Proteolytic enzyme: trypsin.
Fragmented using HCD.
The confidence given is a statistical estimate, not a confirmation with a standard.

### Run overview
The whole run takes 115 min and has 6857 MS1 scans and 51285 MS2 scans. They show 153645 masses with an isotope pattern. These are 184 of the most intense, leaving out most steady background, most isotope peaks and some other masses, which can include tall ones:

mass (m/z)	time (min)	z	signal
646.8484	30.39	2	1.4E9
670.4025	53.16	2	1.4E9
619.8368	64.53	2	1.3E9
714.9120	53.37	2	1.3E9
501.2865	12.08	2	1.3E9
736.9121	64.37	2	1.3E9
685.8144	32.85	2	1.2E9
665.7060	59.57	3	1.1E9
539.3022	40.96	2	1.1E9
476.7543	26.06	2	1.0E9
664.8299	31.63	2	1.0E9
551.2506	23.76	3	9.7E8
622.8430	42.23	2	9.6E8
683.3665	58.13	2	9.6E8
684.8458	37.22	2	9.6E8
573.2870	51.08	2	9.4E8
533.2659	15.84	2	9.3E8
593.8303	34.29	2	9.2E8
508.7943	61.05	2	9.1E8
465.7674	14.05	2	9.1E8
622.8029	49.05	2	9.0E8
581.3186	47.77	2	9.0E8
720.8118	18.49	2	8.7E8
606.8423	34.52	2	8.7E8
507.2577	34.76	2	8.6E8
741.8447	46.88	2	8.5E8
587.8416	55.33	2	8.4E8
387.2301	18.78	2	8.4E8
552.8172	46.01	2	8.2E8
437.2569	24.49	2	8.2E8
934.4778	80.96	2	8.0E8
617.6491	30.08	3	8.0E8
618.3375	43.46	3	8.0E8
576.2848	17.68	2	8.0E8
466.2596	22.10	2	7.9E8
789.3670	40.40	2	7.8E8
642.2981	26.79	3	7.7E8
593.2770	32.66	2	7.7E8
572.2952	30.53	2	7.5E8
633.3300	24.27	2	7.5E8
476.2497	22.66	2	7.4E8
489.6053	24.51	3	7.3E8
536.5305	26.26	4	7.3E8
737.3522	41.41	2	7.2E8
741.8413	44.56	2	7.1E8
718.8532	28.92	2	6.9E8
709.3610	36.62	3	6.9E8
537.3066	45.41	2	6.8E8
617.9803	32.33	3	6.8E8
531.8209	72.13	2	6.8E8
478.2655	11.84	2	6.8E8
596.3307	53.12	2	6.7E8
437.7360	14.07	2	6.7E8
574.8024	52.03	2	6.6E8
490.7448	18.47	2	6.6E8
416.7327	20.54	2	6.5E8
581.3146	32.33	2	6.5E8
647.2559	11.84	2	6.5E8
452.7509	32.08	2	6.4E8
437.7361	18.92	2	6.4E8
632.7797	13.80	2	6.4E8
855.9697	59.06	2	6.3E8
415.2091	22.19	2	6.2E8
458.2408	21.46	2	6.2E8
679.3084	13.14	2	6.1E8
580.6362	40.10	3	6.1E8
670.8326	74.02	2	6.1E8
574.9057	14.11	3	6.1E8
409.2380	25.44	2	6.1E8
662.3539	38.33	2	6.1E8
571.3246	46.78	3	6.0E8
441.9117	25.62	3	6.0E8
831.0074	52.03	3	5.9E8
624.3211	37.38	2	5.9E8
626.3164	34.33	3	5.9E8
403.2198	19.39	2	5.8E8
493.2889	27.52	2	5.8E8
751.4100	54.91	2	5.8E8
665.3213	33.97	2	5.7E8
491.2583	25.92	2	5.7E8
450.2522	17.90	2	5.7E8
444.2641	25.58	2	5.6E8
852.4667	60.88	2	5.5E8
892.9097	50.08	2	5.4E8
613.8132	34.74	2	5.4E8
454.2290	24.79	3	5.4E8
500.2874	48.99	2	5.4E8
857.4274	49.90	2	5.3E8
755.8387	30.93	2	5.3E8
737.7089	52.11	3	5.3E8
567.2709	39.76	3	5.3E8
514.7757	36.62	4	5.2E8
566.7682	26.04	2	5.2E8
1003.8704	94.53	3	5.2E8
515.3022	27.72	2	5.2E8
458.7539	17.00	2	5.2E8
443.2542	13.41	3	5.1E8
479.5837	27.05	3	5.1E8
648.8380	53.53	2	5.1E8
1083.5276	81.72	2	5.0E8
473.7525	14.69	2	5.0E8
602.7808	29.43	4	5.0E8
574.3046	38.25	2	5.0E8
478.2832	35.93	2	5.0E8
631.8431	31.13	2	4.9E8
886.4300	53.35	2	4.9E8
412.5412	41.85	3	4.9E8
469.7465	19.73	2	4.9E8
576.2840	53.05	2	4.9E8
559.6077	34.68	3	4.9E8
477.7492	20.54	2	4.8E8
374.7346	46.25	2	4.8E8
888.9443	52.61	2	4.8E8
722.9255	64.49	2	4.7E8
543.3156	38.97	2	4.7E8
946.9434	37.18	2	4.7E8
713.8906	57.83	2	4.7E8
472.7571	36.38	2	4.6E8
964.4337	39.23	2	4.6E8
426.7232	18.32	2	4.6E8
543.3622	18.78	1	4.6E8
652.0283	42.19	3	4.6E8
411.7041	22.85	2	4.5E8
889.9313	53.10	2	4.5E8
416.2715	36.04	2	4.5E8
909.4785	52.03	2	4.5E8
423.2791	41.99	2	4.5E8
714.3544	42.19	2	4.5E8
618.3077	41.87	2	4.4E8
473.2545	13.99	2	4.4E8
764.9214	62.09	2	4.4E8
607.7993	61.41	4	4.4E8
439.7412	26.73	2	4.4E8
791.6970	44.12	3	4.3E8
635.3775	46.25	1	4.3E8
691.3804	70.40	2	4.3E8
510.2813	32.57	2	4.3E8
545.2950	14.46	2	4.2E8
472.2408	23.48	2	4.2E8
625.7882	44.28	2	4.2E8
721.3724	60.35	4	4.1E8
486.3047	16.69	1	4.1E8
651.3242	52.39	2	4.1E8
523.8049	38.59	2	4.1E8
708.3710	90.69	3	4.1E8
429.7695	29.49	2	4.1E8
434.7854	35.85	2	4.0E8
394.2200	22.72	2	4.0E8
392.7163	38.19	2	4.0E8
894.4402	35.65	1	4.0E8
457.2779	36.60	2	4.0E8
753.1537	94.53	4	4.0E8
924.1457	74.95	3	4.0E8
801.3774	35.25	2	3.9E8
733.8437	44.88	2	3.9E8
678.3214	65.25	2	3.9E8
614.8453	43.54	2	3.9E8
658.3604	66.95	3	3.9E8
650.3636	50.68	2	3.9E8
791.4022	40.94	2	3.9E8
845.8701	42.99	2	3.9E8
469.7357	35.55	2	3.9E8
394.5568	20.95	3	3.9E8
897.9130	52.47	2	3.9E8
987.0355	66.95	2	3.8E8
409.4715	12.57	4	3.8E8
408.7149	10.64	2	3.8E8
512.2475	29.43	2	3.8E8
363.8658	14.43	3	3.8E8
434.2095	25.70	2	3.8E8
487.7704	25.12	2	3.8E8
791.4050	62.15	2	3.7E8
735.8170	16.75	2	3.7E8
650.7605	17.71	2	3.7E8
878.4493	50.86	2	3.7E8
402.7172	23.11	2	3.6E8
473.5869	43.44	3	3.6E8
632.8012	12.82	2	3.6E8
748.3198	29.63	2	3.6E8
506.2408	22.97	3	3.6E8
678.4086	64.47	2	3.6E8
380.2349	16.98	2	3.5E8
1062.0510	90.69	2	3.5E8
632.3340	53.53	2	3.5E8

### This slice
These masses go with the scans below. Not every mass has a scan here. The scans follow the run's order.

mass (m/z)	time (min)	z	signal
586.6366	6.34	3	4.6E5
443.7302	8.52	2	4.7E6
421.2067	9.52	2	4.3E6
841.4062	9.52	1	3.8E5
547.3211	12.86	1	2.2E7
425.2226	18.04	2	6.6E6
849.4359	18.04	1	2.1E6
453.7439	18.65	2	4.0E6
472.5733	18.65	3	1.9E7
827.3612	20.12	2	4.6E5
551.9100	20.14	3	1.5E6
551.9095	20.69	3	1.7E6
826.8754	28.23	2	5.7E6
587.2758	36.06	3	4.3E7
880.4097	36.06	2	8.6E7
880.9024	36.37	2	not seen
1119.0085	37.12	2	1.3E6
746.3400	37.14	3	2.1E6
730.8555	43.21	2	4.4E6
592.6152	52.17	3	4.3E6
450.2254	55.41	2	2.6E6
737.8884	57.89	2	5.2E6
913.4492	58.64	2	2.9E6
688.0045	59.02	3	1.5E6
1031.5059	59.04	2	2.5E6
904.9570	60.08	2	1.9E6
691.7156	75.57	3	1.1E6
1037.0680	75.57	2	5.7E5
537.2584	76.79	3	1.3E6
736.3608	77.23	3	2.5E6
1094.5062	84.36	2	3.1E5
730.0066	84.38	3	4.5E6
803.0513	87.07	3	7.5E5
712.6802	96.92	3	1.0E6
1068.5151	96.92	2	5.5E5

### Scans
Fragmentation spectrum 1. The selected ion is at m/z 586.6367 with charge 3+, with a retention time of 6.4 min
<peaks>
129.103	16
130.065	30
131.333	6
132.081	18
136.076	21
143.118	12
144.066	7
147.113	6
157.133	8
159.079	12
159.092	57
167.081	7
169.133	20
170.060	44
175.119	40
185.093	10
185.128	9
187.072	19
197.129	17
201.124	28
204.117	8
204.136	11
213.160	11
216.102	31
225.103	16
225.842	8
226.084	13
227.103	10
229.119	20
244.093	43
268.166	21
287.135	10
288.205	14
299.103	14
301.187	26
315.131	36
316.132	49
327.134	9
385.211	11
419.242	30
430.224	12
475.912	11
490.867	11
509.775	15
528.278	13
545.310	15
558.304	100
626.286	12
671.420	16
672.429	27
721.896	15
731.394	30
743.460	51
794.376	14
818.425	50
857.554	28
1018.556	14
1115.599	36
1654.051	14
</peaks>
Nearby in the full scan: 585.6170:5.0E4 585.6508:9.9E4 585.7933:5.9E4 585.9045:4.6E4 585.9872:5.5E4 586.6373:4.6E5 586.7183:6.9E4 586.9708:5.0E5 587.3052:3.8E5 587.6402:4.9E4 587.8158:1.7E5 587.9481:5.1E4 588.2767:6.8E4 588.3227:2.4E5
Call: WEVLDPSISWQNRK
Probability: 99%
Alternatives: none
Assignments:
y1	147.113
y4	545.310
y5	731.394
y6	818.425
y8	1018.556
y8++	509.775
y9	1115.599
y9++	558.304
y12++	721.896
b2	316.132
b4	528.278
y1-H2O	129.103
int(PSIS)	385.211
immonium W	159.092

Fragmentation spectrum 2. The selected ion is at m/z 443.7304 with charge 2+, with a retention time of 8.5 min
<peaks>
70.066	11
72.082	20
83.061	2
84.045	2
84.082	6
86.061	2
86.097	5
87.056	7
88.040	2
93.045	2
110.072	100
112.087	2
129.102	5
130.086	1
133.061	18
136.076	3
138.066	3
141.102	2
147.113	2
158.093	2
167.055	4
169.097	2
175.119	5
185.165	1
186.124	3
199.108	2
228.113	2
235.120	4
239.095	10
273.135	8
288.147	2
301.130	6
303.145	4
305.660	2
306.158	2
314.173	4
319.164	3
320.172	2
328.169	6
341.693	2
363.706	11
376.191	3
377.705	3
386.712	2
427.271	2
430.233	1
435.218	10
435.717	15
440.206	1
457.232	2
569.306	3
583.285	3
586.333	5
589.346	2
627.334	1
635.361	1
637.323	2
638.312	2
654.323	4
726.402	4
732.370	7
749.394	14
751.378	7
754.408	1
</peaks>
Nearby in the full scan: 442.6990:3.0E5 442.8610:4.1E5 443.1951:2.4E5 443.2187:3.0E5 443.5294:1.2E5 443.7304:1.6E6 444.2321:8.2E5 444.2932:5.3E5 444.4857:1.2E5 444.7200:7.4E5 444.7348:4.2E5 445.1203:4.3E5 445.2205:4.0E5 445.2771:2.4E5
Call: HYRPTVN
Probability: 95%
Alternatives: none
Assignments:
y1	133.061
y4	430.233
y5	586.333
y6	749.394
b2	301.130
b3	457.232
b5++	328.169
b6	754.408
b6++	377.705
y5-NH3	569.306
y6-NH3	732.370
b3-NH3	440.206
b5-H2O	637.323
b5-NH3	638.312
b5-H2O++	319.164
a2	273.135
a6	726.402
prec-NH3++	435.218
int(PT)	199.108
int(YR)	320.172
immonium P	70.066
immonium V	72.082
immonium N	87.056
immonium H	110.072
immonium R-NH3	112.087
immonium Y	136.076

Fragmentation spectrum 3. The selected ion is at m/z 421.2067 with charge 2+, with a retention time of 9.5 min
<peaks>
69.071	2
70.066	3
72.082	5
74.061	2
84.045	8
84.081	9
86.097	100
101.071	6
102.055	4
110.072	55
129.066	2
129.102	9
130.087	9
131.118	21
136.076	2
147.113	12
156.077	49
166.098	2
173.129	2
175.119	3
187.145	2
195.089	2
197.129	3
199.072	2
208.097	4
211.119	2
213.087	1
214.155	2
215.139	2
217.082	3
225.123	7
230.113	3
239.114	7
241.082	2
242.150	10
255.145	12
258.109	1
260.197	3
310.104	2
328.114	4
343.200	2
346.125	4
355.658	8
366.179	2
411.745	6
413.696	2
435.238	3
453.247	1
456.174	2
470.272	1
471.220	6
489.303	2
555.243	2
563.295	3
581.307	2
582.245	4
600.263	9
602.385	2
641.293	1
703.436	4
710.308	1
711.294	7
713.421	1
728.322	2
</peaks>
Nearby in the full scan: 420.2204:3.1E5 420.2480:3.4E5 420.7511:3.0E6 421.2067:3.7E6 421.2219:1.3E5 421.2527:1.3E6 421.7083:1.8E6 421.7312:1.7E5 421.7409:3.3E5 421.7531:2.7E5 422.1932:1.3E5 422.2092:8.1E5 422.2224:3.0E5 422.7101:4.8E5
Call: LQESEVH
Probability: 98%
Alternatives: none
Assignments:
y1	156.077
y2	255.145
y4	471.220
y5	600.263
y6	728.322
b2	242.150
y3-H2O	366.179
y6-H2O	710.308
y6-NH3	711.294
y6-H2O++	355.658
b2-NH3	225.123
a2	214.155
a3	343.200
int(ES-H2O)	199.072
int(ES)	217.082
int(QE-CO)	230.113
int(QE)	258.109
int(ESE-H2O)	328.114
int(ESE)	346.125
immonium V	72.082
immonium E-H2O	84.045
immonium L/I	86.097
immonium Q	101.071
immonium E	102.055
immonium H	110.072

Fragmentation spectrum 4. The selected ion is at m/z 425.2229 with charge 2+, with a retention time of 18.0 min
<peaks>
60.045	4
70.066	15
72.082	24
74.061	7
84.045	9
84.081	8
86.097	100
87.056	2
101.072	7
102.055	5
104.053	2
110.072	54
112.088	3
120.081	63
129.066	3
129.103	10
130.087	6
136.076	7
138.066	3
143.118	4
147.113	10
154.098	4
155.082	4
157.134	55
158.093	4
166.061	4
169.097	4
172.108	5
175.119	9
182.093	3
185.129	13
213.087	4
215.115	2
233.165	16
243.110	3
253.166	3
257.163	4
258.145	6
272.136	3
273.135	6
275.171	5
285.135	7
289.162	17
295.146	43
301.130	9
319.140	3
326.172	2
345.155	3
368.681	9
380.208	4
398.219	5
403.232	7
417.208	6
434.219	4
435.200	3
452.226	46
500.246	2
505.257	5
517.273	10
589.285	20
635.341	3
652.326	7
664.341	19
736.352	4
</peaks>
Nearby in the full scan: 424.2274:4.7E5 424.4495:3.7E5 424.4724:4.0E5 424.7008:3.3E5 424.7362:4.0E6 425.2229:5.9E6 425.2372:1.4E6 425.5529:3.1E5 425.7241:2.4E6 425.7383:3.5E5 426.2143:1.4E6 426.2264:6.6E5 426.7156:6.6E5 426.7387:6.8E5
Call: LFHYGGR
Probability: 99%
Alternatives: none
Assignments:
y1	175.119
y3	289.162
y4	452.226
y5	589.285
y5++	295.146
y6	736.352
y6++	368.681
b3	398.219
y1-NH3	158.093
y2-NH3	215.115
y3-NH3	272.136
y4-NH3	435.200
b3-H2O	380.208
a2	233.165
int(HY-CO)	273.135
int(FH)	285.135
int(HY)	301.130
immonium L/I	86.097
immonium H	110.072
immonium R-NH3	112.088
immonium F	120.081
immonium Y	136.076

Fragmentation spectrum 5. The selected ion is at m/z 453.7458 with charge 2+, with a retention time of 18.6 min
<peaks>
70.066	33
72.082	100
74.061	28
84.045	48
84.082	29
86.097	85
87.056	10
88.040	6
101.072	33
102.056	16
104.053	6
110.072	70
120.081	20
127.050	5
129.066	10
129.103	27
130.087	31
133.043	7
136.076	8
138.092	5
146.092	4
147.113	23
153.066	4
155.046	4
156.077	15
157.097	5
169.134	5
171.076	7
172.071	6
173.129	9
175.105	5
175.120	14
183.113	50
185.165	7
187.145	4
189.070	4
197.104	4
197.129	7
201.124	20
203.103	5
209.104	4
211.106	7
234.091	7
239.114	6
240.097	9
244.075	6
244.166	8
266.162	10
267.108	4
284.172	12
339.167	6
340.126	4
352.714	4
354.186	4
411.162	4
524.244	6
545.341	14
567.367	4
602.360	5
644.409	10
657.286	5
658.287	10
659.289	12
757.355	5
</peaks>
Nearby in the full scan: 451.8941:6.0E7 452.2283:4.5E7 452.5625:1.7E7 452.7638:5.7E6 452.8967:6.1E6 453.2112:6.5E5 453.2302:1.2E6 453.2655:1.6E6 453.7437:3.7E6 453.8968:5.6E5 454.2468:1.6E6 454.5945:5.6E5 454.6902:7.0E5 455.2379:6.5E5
Call: ESGHLVHK
Probability: 95%
Alternatives: none
Assignments:
y1	147.113
y2	284.172
b4	411.162
b5	524.244
y1-H2O	129.103
y1-NH3	130.087
y2-H2O	266.162
a1	102.056
immonium V	72.082
immonium E-H2O	84.045
immonium K-NH3	84.082
immonium L/I	86.097
immonium H	110.072

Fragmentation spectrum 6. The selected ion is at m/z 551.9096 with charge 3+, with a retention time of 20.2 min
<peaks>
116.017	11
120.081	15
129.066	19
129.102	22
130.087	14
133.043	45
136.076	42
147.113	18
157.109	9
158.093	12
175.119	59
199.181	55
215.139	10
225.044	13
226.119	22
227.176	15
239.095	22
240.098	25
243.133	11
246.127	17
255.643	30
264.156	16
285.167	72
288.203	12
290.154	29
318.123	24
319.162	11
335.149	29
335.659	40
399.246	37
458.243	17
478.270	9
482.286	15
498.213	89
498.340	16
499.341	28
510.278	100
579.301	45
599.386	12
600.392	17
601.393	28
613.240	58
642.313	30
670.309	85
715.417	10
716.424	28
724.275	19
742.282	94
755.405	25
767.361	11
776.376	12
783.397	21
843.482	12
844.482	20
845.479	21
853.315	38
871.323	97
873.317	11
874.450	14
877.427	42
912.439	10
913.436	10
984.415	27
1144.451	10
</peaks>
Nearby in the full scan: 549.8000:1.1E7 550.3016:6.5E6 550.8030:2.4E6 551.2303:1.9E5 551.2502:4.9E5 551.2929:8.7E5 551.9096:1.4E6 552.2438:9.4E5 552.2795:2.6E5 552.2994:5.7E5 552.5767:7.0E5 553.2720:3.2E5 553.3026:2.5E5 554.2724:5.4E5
Call: RQPQC[Carbamidomethyl]LEEDYC[Carbamidomethyl]R
Probability: 99%
Alternatives: none
Assignments:
y1	175.119
y2	335.149
y3	498.213
y4	613.240
y5	742.282
y6	871.323
y7	984.415
y8	1144.451
b2	285.167
b4	510.278
b4++	255.643
b5	670.309
b5++	335.659
b6	783.397
b7	912.439
y1-H2O	157.109
y1-NH3	158.093
y2-NH3	318.123
y5-H2O	724.275
y6-H2O	853.315
a4	482.286
a5	642.313
int(LE-CO)	215.139
int(QP)	226.119
int(LE)	243.133
immonium C(cam)	133.043
immonium Y	136.076
b7 isotope	913.436

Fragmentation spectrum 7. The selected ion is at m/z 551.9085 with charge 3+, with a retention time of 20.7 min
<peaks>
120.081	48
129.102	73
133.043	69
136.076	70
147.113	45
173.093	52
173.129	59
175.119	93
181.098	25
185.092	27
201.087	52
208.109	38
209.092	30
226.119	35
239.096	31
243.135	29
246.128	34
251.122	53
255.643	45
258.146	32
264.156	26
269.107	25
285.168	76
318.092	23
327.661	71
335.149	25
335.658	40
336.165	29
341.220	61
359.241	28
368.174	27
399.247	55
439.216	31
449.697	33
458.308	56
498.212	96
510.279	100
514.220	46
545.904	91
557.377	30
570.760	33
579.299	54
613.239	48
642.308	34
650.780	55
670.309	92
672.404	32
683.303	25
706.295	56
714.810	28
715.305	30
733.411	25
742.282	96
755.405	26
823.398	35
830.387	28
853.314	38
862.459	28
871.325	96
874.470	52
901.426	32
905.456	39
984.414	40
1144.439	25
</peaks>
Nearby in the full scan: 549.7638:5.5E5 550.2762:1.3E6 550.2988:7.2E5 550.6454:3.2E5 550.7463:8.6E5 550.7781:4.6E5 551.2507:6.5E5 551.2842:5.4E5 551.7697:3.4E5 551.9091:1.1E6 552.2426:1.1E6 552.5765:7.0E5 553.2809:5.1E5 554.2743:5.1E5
The same precursor as scan 6 and at about the same time. Recurring here: that scan's y1, y2, y3, y4, y5, y6, y7 and y8.
Call: RQPQC[Carbamidomethyl]LEEDYC[Carbamidomethyl]R
Probability: 99%
Alternatives: none
Assignments:
y1	175.119
y2	335.149
y3	498.212
y4	613.239
y5	742.282
y6	871.325
y7	984.414
y8	1144.439
b2	285.168
b4	510.279
b4++	255.643
b5	670.309
b5++	335.658
y6-H2O	853.314
prec-H2O+++	545.904
immonium C(cam)	133.043
immonium Y	136.076

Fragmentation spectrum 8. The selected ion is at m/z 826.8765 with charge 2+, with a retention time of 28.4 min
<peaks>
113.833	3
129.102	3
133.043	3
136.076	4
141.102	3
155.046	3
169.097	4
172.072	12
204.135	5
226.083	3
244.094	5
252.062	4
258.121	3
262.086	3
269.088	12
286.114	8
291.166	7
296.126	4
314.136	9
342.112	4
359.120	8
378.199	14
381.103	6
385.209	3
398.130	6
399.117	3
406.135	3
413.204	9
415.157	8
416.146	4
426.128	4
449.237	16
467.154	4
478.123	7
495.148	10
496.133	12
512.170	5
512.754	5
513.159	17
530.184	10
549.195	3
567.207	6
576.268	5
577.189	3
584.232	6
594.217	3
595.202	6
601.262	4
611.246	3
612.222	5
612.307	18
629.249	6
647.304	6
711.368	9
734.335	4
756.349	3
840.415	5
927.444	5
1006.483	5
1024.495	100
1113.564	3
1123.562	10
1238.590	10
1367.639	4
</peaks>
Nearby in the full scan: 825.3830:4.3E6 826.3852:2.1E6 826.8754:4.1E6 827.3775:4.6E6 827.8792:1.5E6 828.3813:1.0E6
Call: NGNEDVPSEVYASSGK
Probability: 99%
Alternatives: none
Assignments:
y2	204.135
y3	291.166
y4	378.199
y5	449.237
y6	612.307
y7	711.368
y8	840.415
y9	927.444
y10	1024.495
y10++	512.754
y11	1123.562
y12	1238.590
y13	1367.639
b2	172.072
b3	286.114
b4	415.157
b5	530.184
b6	629.249
y1-H2O	129.102
y10-H2O	1006.483
b2-NH3	155.046
b3-NH3	269.088
b4-NH3	398.130
b5-H2O	512.170
b5-NH3	513.159
b6-H2O	611.246
b6-NH3	612.222
a3	258.121
a6	601.262
int(NE-H2O)	226.083
int(NE)	244.094
int(PSE-H2O)	296.126
int(PSE)	314.136
int(NED)	359.120
int(VPSE)	413.204
int(PSEVY)	576.268
int(PSEVYA)	647.304
immonium Y	136.076

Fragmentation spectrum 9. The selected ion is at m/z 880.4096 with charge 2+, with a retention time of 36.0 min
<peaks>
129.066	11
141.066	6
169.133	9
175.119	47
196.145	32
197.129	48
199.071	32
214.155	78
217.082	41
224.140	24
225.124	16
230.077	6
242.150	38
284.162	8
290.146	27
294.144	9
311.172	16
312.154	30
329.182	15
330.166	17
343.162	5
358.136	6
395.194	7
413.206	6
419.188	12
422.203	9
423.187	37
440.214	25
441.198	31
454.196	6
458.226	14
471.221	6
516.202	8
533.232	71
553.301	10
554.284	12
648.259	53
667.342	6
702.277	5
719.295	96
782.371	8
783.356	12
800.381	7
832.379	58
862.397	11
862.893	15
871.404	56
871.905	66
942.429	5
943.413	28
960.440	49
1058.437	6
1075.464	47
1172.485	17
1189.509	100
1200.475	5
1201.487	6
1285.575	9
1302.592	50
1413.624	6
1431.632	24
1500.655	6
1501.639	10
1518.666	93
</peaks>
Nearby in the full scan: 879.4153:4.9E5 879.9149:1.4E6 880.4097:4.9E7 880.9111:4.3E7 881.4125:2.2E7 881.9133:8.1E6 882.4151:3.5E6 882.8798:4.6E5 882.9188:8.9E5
Call: QLSELNDQLADNEDR
Probability: 99%
Alternatives: none
Assignments:
y1	175.119
y2	290.146
y3	419.188
y4	533.232
y5	648.259
y6	719.295
y7	832.379
y8	960.440
y9	1075.464
y10	1189.509
y11	1302.592
y12	1431.632
y13	1518.666
b2	242.150
b3	329.182
b4	458.226
b7	800.381
y4-NH3	516.202
y8-H2O	942.429
y8-NH3	943.413
y9-NH3	1058.437
y10-NH3	1172.485
y11-NH3	1285.575
y12-H2O	1413.624
y13-H2O	1500.655
y13-NH3	1501.639
b2-H2O	224.140
b2-NH3	225.124
b3-H2O	311.172
b3-NH3	312.154
b4-H2O	440.214
b4-NH3	441.198
b5-H2O	553.301
b5-NH3	554.284
b6-H2O	667.342
b7-H2O	782.371
b7-NH3	783.356
a2	214.155
prec-H2O++	871.404
int(SE-H2O)	199.071
int(SE)	217.082
int(ND)	230.077
int(LSE)	330.166
int(LND)	343.162
int(NDQ)	358.136
int(LNDQ)	471.221
prec-H2O++ isotope	871.905

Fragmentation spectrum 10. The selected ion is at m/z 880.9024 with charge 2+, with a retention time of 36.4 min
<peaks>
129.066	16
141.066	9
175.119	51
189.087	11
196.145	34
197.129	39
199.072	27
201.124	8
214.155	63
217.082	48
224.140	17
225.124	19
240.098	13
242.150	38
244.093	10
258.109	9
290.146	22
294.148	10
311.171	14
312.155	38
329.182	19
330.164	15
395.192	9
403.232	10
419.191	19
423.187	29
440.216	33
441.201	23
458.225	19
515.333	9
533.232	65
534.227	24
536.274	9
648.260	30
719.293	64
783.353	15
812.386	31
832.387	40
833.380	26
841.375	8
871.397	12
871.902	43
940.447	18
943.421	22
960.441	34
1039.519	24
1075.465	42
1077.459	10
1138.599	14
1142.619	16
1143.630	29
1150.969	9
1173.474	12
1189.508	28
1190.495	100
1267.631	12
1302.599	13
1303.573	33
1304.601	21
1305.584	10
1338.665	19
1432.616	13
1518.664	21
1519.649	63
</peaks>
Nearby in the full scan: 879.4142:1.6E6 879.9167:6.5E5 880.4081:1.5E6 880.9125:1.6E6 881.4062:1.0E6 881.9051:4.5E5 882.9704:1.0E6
Relative to scan 9, the neutral mass is about 0.99 Da heavier. Shared peaks include that scan's y2, y3, y4, y5, y6, y7, y8 and y9. Moved by the same mass: scan 9's y10 to 1190.495, y11 to 1303.573, y12 to 1432.616, y13 to 1519.649.
Call: QLSELN[Deamidated]DQLADNEDR
Probability: 99%
Alternatives: none
Assignments:
y1	175.119
y2	290.146
y3	419.191
y4	533.232
y5	648.260
y6	719.293
y7	832.387
y8	960.441
y9	1075.465
y10	1190.495
y11	1303.573
y12	1432.616
y13	1519.649
b2	242.150
b3	329.182
b4	458.225
y8-NH3	943.421
y10-NH3	1173.474
b2-H2O	224.140
b2-NH3	225.124
b3-H2O	311.171
b3-NH3	312.155
b4-H2O	440.216
b4-NH3	441.201
b7-H2O	783.353
a2	214.155
prec-H2O++	871.902
int(SE-CO)	189.087
int(SE-H2O)	199.072
int(LS)	201.124
int(SE)	217.082
int(DQ)	244.093
int(LSE)	330.164

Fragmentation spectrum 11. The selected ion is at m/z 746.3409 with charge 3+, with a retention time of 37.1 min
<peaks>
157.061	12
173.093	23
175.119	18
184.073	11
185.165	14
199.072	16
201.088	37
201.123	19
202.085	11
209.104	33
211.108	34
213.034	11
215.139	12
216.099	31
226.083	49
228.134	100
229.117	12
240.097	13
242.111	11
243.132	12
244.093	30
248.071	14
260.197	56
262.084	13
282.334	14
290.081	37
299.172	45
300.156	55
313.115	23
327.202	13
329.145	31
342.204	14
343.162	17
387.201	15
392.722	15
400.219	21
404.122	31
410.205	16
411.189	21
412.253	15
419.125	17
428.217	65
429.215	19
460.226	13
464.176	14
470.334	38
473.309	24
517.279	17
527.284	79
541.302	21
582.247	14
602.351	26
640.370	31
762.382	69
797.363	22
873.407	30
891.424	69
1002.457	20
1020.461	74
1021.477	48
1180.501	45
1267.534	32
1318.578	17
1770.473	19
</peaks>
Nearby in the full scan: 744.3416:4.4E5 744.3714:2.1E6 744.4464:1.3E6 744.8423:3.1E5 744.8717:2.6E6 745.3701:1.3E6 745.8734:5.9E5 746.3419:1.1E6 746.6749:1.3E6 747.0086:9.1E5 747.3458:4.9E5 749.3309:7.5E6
Call: VQAEVIENSSC[Carbamidomethyl]EEC[Carbamidomethyl]ENVIK
Probability: 99%
Alternatives: none
Assignments:
y2	260.197
y4	473.309
y5	602.351
y6	762.382
y7	891.424
y8	1020.461
y9	1180.501
y10	1267.534
b2	228.134
b3	299.172
b4	428.217
b5	527.284
b6	640.370
y7-H2O	873.407
y8-H2O	1002.457
y9-NH3++	582.247
b2-NH3	211.108
b4-H2O	410.205
b4-NH3	411.189
a4	400.219
int(AE-CO)	173.093
int(AE)	201.088
int(EV-CO)	201.123
int(IE-CO)	215.139
int(EN-CO)	216.099
int(EN-H2O)	226.083
int(EV)	229.117
int(IE)	243.132
int(EN)	244.093
int(SC[Carbamidomethyl])	248.071
int(C[Carbamidomethyl]E-CO)	262.084
int(C[Carbamidomethyl]E)	290.081
int(AEV)	300.156
int(NVI)	327.202
int(QAE)	329.145
int(EVI)	342.204
int(ENV)	343.162
int(C[Carbamidomethyl]EN)	404.122
int(C[Carbamidomethyl]EE)	419.125

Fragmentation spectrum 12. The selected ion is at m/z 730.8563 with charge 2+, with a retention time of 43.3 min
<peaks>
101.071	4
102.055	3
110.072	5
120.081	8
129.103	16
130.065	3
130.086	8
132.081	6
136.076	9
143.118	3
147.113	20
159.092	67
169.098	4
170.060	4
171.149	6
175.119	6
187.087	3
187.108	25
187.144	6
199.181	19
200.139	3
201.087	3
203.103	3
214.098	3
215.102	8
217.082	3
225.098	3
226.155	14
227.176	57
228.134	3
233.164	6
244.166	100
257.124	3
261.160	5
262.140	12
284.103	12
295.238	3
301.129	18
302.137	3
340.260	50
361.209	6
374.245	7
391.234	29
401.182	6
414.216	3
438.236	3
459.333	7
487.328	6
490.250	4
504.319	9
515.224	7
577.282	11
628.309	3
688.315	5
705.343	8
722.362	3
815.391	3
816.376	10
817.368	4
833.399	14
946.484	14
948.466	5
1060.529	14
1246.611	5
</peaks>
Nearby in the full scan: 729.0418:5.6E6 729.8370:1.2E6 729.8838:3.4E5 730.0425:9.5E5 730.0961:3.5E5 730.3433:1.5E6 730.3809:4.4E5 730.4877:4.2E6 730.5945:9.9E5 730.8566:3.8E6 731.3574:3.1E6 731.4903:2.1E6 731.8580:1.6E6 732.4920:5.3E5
Call: DVWNIQQSEVDK
Probability: 99%
Alternatives: none
Assignments:
y1	147.113
y2	262.140
y3	361.209
y4	490.250
y5	577.282
y6	705.343
y7	833.399
y8	946.484
y9	1060.529
y10	1246.611
b2	215.102
b3	401.182
b4	515.224
b5	628.309
y1-H2O	129.103
y1-NH3	130.086
y6-NH3	688.315
y7-H2O	815.391
y7-NH3	816.376
a2	187.108
int(WNI)	414.216
immonium Q	101.071
immonium E	102.055
immonium W	159.092

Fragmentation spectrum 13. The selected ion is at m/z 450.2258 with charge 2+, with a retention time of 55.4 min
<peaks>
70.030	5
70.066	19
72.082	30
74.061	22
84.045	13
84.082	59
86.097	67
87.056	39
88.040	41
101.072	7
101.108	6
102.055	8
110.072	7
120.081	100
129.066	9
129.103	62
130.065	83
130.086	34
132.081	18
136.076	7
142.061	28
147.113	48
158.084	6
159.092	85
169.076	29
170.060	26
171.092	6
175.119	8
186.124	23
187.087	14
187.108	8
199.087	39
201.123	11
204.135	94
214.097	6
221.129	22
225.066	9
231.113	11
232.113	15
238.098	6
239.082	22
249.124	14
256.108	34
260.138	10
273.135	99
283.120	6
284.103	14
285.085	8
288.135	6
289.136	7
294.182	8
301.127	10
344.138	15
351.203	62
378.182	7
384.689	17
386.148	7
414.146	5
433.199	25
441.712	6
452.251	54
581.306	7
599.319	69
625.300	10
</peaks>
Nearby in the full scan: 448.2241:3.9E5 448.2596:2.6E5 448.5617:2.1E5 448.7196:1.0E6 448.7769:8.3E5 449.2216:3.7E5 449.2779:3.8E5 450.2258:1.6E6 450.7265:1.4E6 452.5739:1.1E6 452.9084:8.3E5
Call: NWFTFGK
Probability: 99%
Alternatives: none
Assignments:
y1	147.113
y2	204.135
y3	351.203
y4	452.251
y5	599.319
b2	301.127
y1-H2O	129.103
y1-NH3	130.086
y2-H2O	186.124
y2-NH3	187.108
y5-H2O	581.306
y6-NH3++	384.689
b2-H2O	283.120
b2-NH3	284.103
a1	87.056
a2	273.135
prec-NH3++	441.712
int(FT-CO)	221.129
int(FT-H2O)	231.113
int(FT)	249.124
immonium T	74.061
immonium K-NH3	84.082
immonium K	101.108
immonium F	120.081
immonium W	159.092

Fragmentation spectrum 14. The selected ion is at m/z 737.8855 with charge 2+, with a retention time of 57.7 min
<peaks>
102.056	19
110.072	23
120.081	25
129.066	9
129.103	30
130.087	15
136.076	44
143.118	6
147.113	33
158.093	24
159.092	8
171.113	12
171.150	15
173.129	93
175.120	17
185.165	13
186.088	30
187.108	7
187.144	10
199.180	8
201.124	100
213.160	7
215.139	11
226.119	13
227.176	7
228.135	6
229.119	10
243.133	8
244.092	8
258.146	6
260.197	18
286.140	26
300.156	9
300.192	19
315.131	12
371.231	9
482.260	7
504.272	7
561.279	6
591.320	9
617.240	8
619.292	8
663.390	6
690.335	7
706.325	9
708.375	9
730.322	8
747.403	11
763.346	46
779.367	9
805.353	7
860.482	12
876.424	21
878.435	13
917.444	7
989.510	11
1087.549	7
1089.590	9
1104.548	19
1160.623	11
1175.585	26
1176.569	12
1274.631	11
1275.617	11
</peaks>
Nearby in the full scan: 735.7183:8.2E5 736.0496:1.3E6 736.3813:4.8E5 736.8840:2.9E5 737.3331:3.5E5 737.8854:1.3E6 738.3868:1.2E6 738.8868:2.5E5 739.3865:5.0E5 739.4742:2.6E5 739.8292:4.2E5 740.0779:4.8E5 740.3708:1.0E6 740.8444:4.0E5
Call: TVVADLLGSDEDLK
Probability: 99%
Alternatives: none
Assignments:
y1	147.113
y2	260.197
y4	504.272
y5	619.292
y6	706.325
y7	763.346
y8	876.424
y9	989.510
y10	1104.548
y11	1175.585
y12	1274.631
b2	201.124
b3	300.192
b4	371.231
y1-H2O	129.103
y1-NH3	130.087
a2	173.129
int(VA-CO)	143.118
int(VA)	171.113
int(LL-CO)	199.180
int(LL)	227.176
int(DL)	229.119
int(LGS)	258.146
int(VAD)	286.140
int(ADL)	300.156
immonium E	102.056

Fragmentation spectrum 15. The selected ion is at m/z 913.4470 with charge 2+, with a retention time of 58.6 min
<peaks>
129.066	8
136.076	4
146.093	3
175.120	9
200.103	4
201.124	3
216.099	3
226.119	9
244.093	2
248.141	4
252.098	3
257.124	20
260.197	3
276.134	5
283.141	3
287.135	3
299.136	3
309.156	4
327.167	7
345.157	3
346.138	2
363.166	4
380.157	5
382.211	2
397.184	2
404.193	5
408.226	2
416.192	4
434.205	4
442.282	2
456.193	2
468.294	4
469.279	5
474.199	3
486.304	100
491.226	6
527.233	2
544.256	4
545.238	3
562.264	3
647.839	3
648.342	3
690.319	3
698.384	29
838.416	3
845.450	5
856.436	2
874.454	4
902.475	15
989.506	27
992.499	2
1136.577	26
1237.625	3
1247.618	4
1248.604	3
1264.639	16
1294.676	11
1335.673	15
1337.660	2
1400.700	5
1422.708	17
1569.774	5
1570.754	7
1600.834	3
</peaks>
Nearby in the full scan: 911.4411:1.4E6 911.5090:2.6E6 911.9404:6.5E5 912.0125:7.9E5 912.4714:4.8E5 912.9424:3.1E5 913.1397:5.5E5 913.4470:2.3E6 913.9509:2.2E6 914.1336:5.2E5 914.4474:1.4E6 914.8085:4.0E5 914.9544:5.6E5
Call: GAQFSAQFSGFPDPTIR
Probability: 99%
Alternatives: none
Assignments:
y1	175.120
y4	486.304
y6	698.384
y7	845.450
y8	902.475
y9	989.506
y10	1136.577
y11	1264.639
y12	1335.673
y13	1422.708
y14	1569.774
b2	129.066
b3	257.124
b4	404.193
b5	491.226
b6	562.264
b7	690.319
y4-H2O	468.294
y4-NH3	469.279
y11-NH3	1247.618
b5-NH3	474.199
b6-H2O	544.256
b6-NH3	545.238
int(AQ)	200.103
int(QF-CO)	248.141
int(QF)	276.134
int(SAQ)	287.135
int(QFS-H2O)	345.157
int(QFS)	363.166
int(AQFS)	434.205

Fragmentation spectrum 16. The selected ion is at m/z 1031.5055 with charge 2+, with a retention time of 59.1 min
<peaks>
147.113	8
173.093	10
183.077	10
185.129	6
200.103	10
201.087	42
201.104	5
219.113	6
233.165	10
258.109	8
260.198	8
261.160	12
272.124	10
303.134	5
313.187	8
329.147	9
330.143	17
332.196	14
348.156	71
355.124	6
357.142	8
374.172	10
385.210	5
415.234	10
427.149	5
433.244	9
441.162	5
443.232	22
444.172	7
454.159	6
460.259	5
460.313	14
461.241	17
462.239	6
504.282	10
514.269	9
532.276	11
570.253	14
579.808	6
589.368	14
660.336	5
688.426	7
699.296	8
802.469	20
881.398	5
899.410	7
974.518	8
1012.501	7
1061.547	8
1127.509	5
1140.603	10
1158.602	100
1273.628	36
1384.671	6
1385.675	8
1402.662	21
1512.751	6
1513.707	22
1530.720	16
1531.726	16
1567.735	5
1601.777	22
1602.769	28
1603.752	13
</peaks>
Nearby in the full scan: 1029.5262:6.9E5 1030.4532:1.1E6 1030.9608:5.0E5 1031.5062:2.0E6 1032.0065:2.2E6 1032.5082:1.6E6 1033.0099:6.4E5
Call: EAFLAQEDPSGDNVESLIK
Probability: 99%
Alternatives: none
Assignments:
y1	147.113
y2	260.198
y4	460.313
y6	688.426
y7	802.469
y9	974.518
y10	1061.547
y11	1158.602
y11++	579.808
y12	1273.628
y13	1402.662
y14	1530.720
y15	1601.777
b2	201.087
b3	348.156
b4	461.241
b5	532.276
b6	660.336
y13-H2O	1384.671
y14-NH3	1513.707
b2-H2O	183.077
b3-H2O	330.143
b4-H2O	443.232
b5-H2O	514.269
b11-H2O	1127.509
a2	173.093
a4	433.244
a5	504.282
int(LA)	185.129
int(AQ)	200.103
int(AF)	219.113
int(FL-CO)	233.165
int(QE)	258.109
int(FL)	261.160
int(LAQ)	313.187
int(AQE)	329.147
int(AFL)	332.196
int(DPSG)	357.142
int(AQED)	444.172
int(FLAQ)	460.259
int(PSGDNV)	570.253
y13-H2O isotope	1385.675
y14 isotope	1531.726
y15 isotope	1602.769

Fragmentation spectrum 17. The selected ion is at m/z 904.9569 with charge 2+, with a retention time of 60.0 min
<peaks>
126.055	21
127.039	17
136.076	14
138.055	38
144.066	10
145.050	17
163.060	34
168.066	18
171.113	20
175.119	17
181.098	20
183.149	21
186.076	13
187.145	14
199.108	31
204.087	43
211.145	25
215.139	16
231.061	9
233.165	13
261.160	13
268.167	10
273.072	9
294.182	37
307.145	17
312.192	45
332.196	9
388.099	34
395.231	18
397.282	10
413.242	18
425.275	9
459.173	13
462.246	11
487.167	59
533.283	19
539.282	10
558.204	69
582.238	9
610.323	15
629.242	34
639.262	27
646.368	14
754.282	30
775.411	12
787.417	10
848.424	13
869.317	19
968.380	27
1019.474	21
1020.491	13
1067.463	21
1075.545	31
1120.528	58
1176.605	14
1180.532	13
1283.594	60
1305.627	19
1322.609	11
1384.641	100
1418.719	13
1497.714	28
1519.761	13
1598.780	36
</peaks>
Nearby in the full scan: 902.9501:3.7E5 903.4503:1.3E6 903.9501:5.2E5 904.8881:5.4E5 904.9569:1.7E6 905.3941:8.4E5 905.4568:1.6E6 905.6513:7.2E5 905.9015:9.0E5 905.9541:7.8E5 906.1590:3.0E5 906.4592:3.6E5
Call: IPTITYTDEEIATWR
Probability: 99%
Alternatives: none
Assignments:
y1	175.119
y3	462.246
y4	533.283
y5	646.368
y6	775.411
y8	1019.474
y9	1120.528
y10	1283.594
y11	1384.641
y12	1497.714
y13	1598.780
b2	211.145
b3	312.192
b4	425.275
b3-H2O	294.182
a2	183.149
a4	397.282
int(PTIT)	413.242
immonium Y	136.076

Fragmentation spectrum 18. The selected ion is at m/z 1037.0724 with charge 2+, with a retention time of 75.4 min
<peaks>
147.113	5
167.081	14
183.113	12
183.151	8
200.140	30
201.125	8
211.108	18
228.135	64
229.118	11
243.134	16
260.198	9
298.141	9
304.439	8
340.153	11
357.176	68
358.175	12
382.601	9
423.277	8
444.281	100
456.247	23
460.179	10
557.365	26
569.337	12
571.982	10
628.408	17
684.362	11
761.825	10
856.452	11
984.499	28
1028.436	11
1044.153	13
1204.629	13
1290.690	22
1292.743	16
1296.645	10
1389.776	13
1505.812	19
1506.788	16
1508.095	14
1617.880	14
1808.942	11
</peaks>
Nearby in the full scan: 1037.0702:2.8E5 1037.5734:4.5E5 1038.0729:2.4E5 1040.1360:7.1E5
Call: NLEVLDVSNNALYALPSLK
Probability: 99%
Alternatives: none
Assignments:
y1	147.113
y2	260.198
y4	444.281
y5	557.365
y6	628.408
y12	1290.690
y13	1389.776
y15	1617.880
b2	228.135
b3	357.176
b4	456.247
b5	569.337
b6	684.362
b9	984.499
b2-NH3	211.108
b3-NH3	340.153
a2	200.140
int(SL-H2O)	183.113
int(SL)	201.125
int(EV)	229.118
int(LE)	243.134

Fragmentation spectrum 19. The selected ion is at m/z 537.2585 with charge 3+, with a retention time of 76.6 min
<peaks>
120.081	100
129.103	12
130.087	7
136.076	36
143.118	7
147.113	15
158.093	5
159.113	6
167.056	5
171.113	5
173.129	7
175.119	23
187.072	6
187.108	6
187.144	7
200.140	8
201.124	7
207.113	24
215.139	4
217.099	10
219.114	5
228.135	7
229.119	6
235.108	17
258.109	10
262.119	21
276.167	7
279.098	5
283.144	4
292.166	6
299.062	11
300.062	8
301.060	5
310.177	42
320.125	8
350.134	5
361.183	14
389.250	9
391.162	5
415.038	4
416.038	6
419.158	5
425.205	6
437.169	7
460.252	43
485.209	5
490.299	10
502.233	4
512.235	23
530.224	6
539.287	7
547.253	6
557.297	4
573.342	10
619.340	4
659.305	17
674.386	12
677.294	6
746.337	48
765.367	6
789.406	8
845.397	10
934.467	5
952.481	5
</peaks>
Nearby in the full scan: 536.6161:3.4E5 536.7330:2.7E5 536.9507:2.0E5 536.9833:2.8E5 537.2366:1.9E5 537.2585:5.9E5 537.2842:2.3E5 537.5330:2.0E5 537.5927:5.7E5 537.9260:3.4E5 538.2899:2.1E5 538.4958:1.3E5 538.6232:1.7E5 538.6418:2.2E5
Call: FNIGDFAVSFSDYK
Probability: 99%
Alternatives: none
Assignments:
y1	147.113
y2	310.177
y3	425.205
y4	512.235
y5	659.305
y6	746.337
y7	845.397
b2	262.119
b5	547.253
y1-H2O	129.103
y1-NH3	130.087
y2-H2O	292.166
b5-NH3	530.224
b6-NH3	677.294
int(IG-CO)	143.118
int(VS-CO)	159.113
int(IG)	171.113
int(VS)	187.108
int(NI-CO)	200.140
int(SF-CO)	207.113
int(SF-H2O)	217.099
int(FA)	219.114
int(NI)	228.135
int(SF)	235.108
int(DY)	279.098
int(GDF)	320.125
int(FSD)	350.134
int(GDFA)	391.162
int(SFSD)	437.169
immonium F	120.081
immonium Y	136.076

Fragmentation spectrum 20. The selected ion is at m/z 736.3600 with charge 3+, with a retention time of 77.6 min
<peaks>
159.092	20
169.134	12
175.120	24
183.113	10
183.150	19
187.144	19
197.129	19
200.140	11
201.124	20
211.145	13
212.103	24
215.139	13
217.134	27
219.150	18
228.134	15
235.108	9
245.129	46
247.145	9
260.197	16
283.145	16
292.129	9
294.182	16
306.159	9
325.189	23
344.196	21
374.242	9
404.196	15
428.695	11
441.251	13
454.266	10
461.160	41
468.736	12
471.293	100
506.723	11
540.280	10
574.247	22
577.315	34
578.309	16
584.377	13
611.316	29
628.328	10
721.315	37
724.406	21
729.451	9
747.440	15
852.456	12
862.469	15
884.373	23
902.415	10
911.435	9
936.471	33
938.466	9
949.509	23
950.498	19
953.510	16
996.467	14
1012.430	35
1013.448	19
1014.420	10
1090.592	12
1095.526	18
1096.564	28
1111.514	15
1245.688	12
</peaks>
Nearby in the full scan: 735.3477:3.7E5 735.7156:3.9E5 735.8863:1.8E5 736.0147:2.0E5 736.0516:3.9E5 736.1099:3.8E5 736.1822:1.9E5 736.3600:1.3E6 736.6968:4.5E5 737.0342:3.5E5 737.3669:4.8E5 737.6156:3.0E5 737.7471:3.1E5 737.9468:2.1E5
Call: C[Carbamidomethyl]YHIFYQVFSDYLPNLK
Probability: 99%
Alternatives: none
Assignments:
y2	260.197
y3	374.242
y4	471.293
y5	584.377
y6	747.440
y7	862.469
y8	949.509
y9	1096.564
b3	461.160
b4	574.247
b5	721.315
b6	884.373
b7	1012.430
b7++	506.723
b8	1111.514
y4-NH3	454.266
y9-NH3++	540.280
int(LPN)	325.189

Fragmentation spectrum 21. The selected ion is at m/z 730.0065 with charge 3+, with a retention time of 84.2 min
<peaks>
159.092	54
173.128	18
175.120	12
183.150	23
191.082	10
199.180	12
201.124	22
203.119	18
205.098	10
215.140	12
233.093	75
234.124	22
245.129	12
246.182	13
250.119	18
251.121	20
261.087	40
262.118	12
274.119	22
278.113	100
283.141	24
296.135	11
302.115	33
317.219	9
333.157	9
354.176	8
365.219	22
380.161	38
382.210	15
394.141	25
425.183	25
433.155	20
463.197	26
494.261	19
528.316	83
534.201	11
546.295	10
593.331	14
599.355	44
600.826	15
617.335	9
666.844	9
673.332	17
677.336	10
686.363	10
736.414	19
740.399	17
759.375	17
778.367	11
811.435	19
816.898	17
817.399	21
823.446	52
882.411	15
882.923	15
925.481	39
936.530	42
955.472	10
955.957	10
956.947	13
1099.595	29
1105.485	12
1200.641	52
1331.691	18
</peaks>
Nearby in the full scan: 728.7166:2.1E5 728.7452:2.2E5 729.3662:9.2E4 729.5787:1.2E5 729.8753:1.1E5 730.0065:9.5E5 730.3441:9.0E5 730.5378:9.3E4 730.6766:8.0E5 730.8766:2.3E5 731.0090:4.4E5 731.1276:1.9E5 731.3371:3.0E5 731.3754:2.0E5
Call: YNFMDWMTYLSHAPNAVK
Probability: 99%
Alternatives: none
Assignments:
y2	246.182
y3	317.219
y5	528.316
y6	599.355
y7	736.414
y8	823.446
y9	936.530
y10	1099.595
y11	1200.641
y11++	600.826
y12	1331.691
y13++	759.375
y14++	816.898
y15++	882.411
y16++	955.957
b2	278.113
b3	425.183
b2-NH3	261.087
a2	250.119
int(LS-CO)	173.128
int(LS)	201.124
int(NF-CO)	234.124
int(NF)	262.118
int(DW-CO)	274.119
int(APN)	283.141
int(SHA)	296.135
int(DW)	302.115
int(APNA)	354.176
int(PNAV)	382.210
int(MDW)	433.155
int(DWMT)	534.201
immonium W	159.092
y14++ isotope	817.399

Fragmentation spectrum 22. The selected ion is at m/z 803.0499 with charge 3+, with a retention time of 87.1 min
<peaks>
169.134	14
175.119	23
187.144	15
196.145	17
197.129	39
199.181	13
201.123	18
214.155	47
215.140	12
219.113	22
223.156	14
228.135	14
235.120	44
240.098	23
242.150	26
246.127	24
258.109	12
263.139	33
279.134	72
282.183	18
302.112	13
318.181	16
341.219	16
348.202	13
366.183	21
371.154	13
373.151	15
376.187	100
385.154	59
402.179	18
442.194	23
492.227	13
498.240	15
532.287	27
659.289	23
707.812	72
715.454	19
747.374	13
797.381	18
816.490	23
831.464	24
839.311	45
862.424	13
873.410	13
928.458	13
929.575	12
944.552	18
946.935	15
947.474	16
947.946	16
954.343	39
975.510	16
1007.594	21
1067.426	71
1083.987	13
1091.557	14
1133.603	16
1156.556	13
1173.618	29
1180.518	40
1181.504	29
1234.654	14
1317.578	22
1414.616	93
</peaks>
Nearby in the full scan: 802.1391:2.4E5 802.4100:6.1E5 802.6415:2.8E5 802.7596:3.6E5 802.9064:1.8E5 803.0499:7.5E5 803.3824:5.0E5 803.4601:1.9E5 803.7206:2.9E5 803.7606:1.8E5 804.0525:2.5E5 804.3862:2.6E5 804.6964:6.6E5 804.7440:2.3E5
Call: QLC[Carbamidomethyl]IFAFLPHILDC[Carbamidomethyl]QSEC[Carbamidomethyl]R
Probability: 99%
Alternatives: none
Assignments:
y1	175.119
y6	839.311
y7	954.343
y8	1067.426
y9	1180.518
y10	1317.578
y10++	659.289
y11	1414.616
y11++	707.812
y14++	873.410
y15++	946.935
b2	242.150
b3	402.179
b3-NH3	385.154
b4-NH3	498.240
b7-H2O	862.424
b8-H2O	975.510
a2	214.155
prec-NH3+++	797.381
int(FA)	219.113
int(PH)	235.120
int(LPH)	348.202
int(FAF)	366.183
int(C[Carbamidomethyl]IFA)	492.227
Likely co-fragmented peptide: FGLINDLSALLNTGR (2+), giving b3 318.181, y8 831.464, y9 944.552, y11 1173.618

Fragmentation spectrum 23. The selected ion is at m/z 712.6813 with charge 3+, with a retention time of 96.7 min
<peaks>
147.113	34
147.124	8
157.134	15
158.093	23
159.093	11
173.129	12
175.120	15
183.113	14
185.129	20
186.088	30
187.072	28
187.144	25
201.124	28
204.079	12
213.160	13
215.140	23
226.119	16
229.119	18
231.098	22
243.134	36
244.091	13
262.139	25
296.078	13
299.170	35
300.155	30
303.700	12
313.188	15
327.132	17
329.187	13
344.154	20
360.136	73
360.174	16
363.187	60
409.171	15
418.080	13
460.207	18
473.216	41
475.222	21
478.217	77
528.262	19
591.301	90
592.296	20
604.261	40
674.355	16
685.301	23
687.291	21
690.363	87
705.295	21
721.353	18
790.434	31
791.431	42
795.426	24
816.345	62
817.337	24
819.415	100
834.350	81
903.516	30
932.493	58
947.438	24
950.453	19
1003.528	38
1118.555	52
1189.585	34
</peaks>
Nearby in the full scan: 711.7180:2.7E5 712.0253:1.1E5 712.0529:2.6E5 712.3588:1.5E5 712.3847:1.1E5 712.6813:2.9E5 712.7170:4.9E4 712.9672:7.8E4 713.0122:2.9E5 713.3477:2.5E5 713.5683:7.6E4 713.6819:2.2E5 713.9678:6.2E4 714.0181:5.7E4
Call: C[Carbamidomethyl]AQLMTELADALEVLDTDK
Probability: 99%
Alternatives: none
Assignments:
y1	147.113
y2	262.139
y3	363.187
y4	478.217
y5	591.301
y6	690.363
y7	819.415
y8	932.493
y9	1003.528
y10	1118.555
y11	1189.585
b3	360.136
b4	473.216
b5	604.261
b6	705.295
b7	834.350
b8	947.438
y4-H2O	460.207
y4-NH3++	231.098
b6-H2O	687.291
b7-H2O	816.345
b7-NH3	817.337
a2	204.079
int(LA-CO)	157.134
int(LA)	185.129
int(AD)	187.072
int(EV-CO)	201.124
int(VL)	213.160
int(EL-CO)	215.140
int(EV)	229.119
int(EL)	243.134
int(LAD)	300.155
int(AQL)	313.188
int(LMTE)	475.222

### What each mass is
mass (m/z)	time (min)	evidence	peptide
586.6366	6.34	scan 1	WEVLDPSISWQNRK
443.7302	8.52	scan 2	HYRPTVN
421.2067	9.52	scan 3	LQESEVH
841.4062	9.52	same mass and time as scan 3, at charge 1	LQESEVH
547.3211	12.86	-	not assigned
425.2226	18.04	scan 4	LFHYGGR
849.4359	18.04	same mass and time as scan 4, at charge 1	LFHYGGR
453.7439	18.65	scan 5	ESGHLVHK
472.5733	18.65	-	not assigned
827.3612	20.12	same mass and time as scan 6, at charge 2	RQPQC[Carbamidomethyl]LEEDYC[Carbamidomethyl]R
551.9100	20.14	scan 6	RQPQC[Carbamidomethyl]LEEDYC[Carbamidomethyl]R
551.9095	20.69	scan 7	RQPQC[Carbamidomethyl]LEEDYC[Carbamidomethyl]R
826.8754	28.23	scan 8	NGNEDVPSEVYASSGK
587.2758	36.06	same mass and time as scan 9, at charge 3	QLSELNDQLADNEDR
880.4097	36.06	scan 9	QLSELNDQLADNEDR
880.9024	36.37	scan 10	QLSELN[Deamidated]DQLADNEDR
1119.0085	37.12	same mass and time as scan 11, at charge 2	VQAEVIENSSC[Carbamidomethyl]EEC[Carbamidomethyl]ENVIK
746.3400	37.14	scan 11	VQAEVIENSSC[Carbamidomethyl]EEC[Carbamidomethyl]ENVIK
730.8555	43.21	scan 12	DVWNIQQSEVDK
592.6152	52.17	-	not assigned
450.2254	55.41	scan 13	NWFTFGK
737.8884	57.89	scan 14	TVVADLLGSDEDLK
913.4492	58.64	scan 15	GAQFSAQFSGFPDPTIR
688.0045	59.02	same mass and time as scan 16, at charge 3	EAFLAQEDPSGDNVESLIK
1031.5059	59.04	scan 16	EAFLAQEDPSGDNVESLIK
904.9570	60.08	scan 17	IPTITYTDEEIATWR
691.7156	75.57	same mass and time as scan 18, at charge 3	NLEVLDVSNNALYALPSLK
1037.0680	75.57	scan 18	NLEVLDVSNNALYALPSLK
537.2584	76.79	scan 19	FNIGDFAVSFSDYK
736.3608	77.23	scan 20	C[Carbamidomethyl]YHIFYQVFSDYLPNLK
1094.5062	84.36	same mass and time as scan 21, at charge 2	YNFMDWMTYLSHAPNAVK
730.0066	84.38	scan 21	YNFMDWMTYLSHAPNAVK
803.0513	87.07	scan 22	QLC[Carbamidomethyl]IFAFLPHILDC[Carbamidomethyl]QSEC[Carbamidomethyl]R
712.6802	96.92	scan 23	C[Carbamidomethyl]AQLMTELADALEVLDTDK
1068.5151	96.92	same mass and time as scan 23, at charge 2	C[Carbamidomethyl]AQLMTELADALEVLDTDK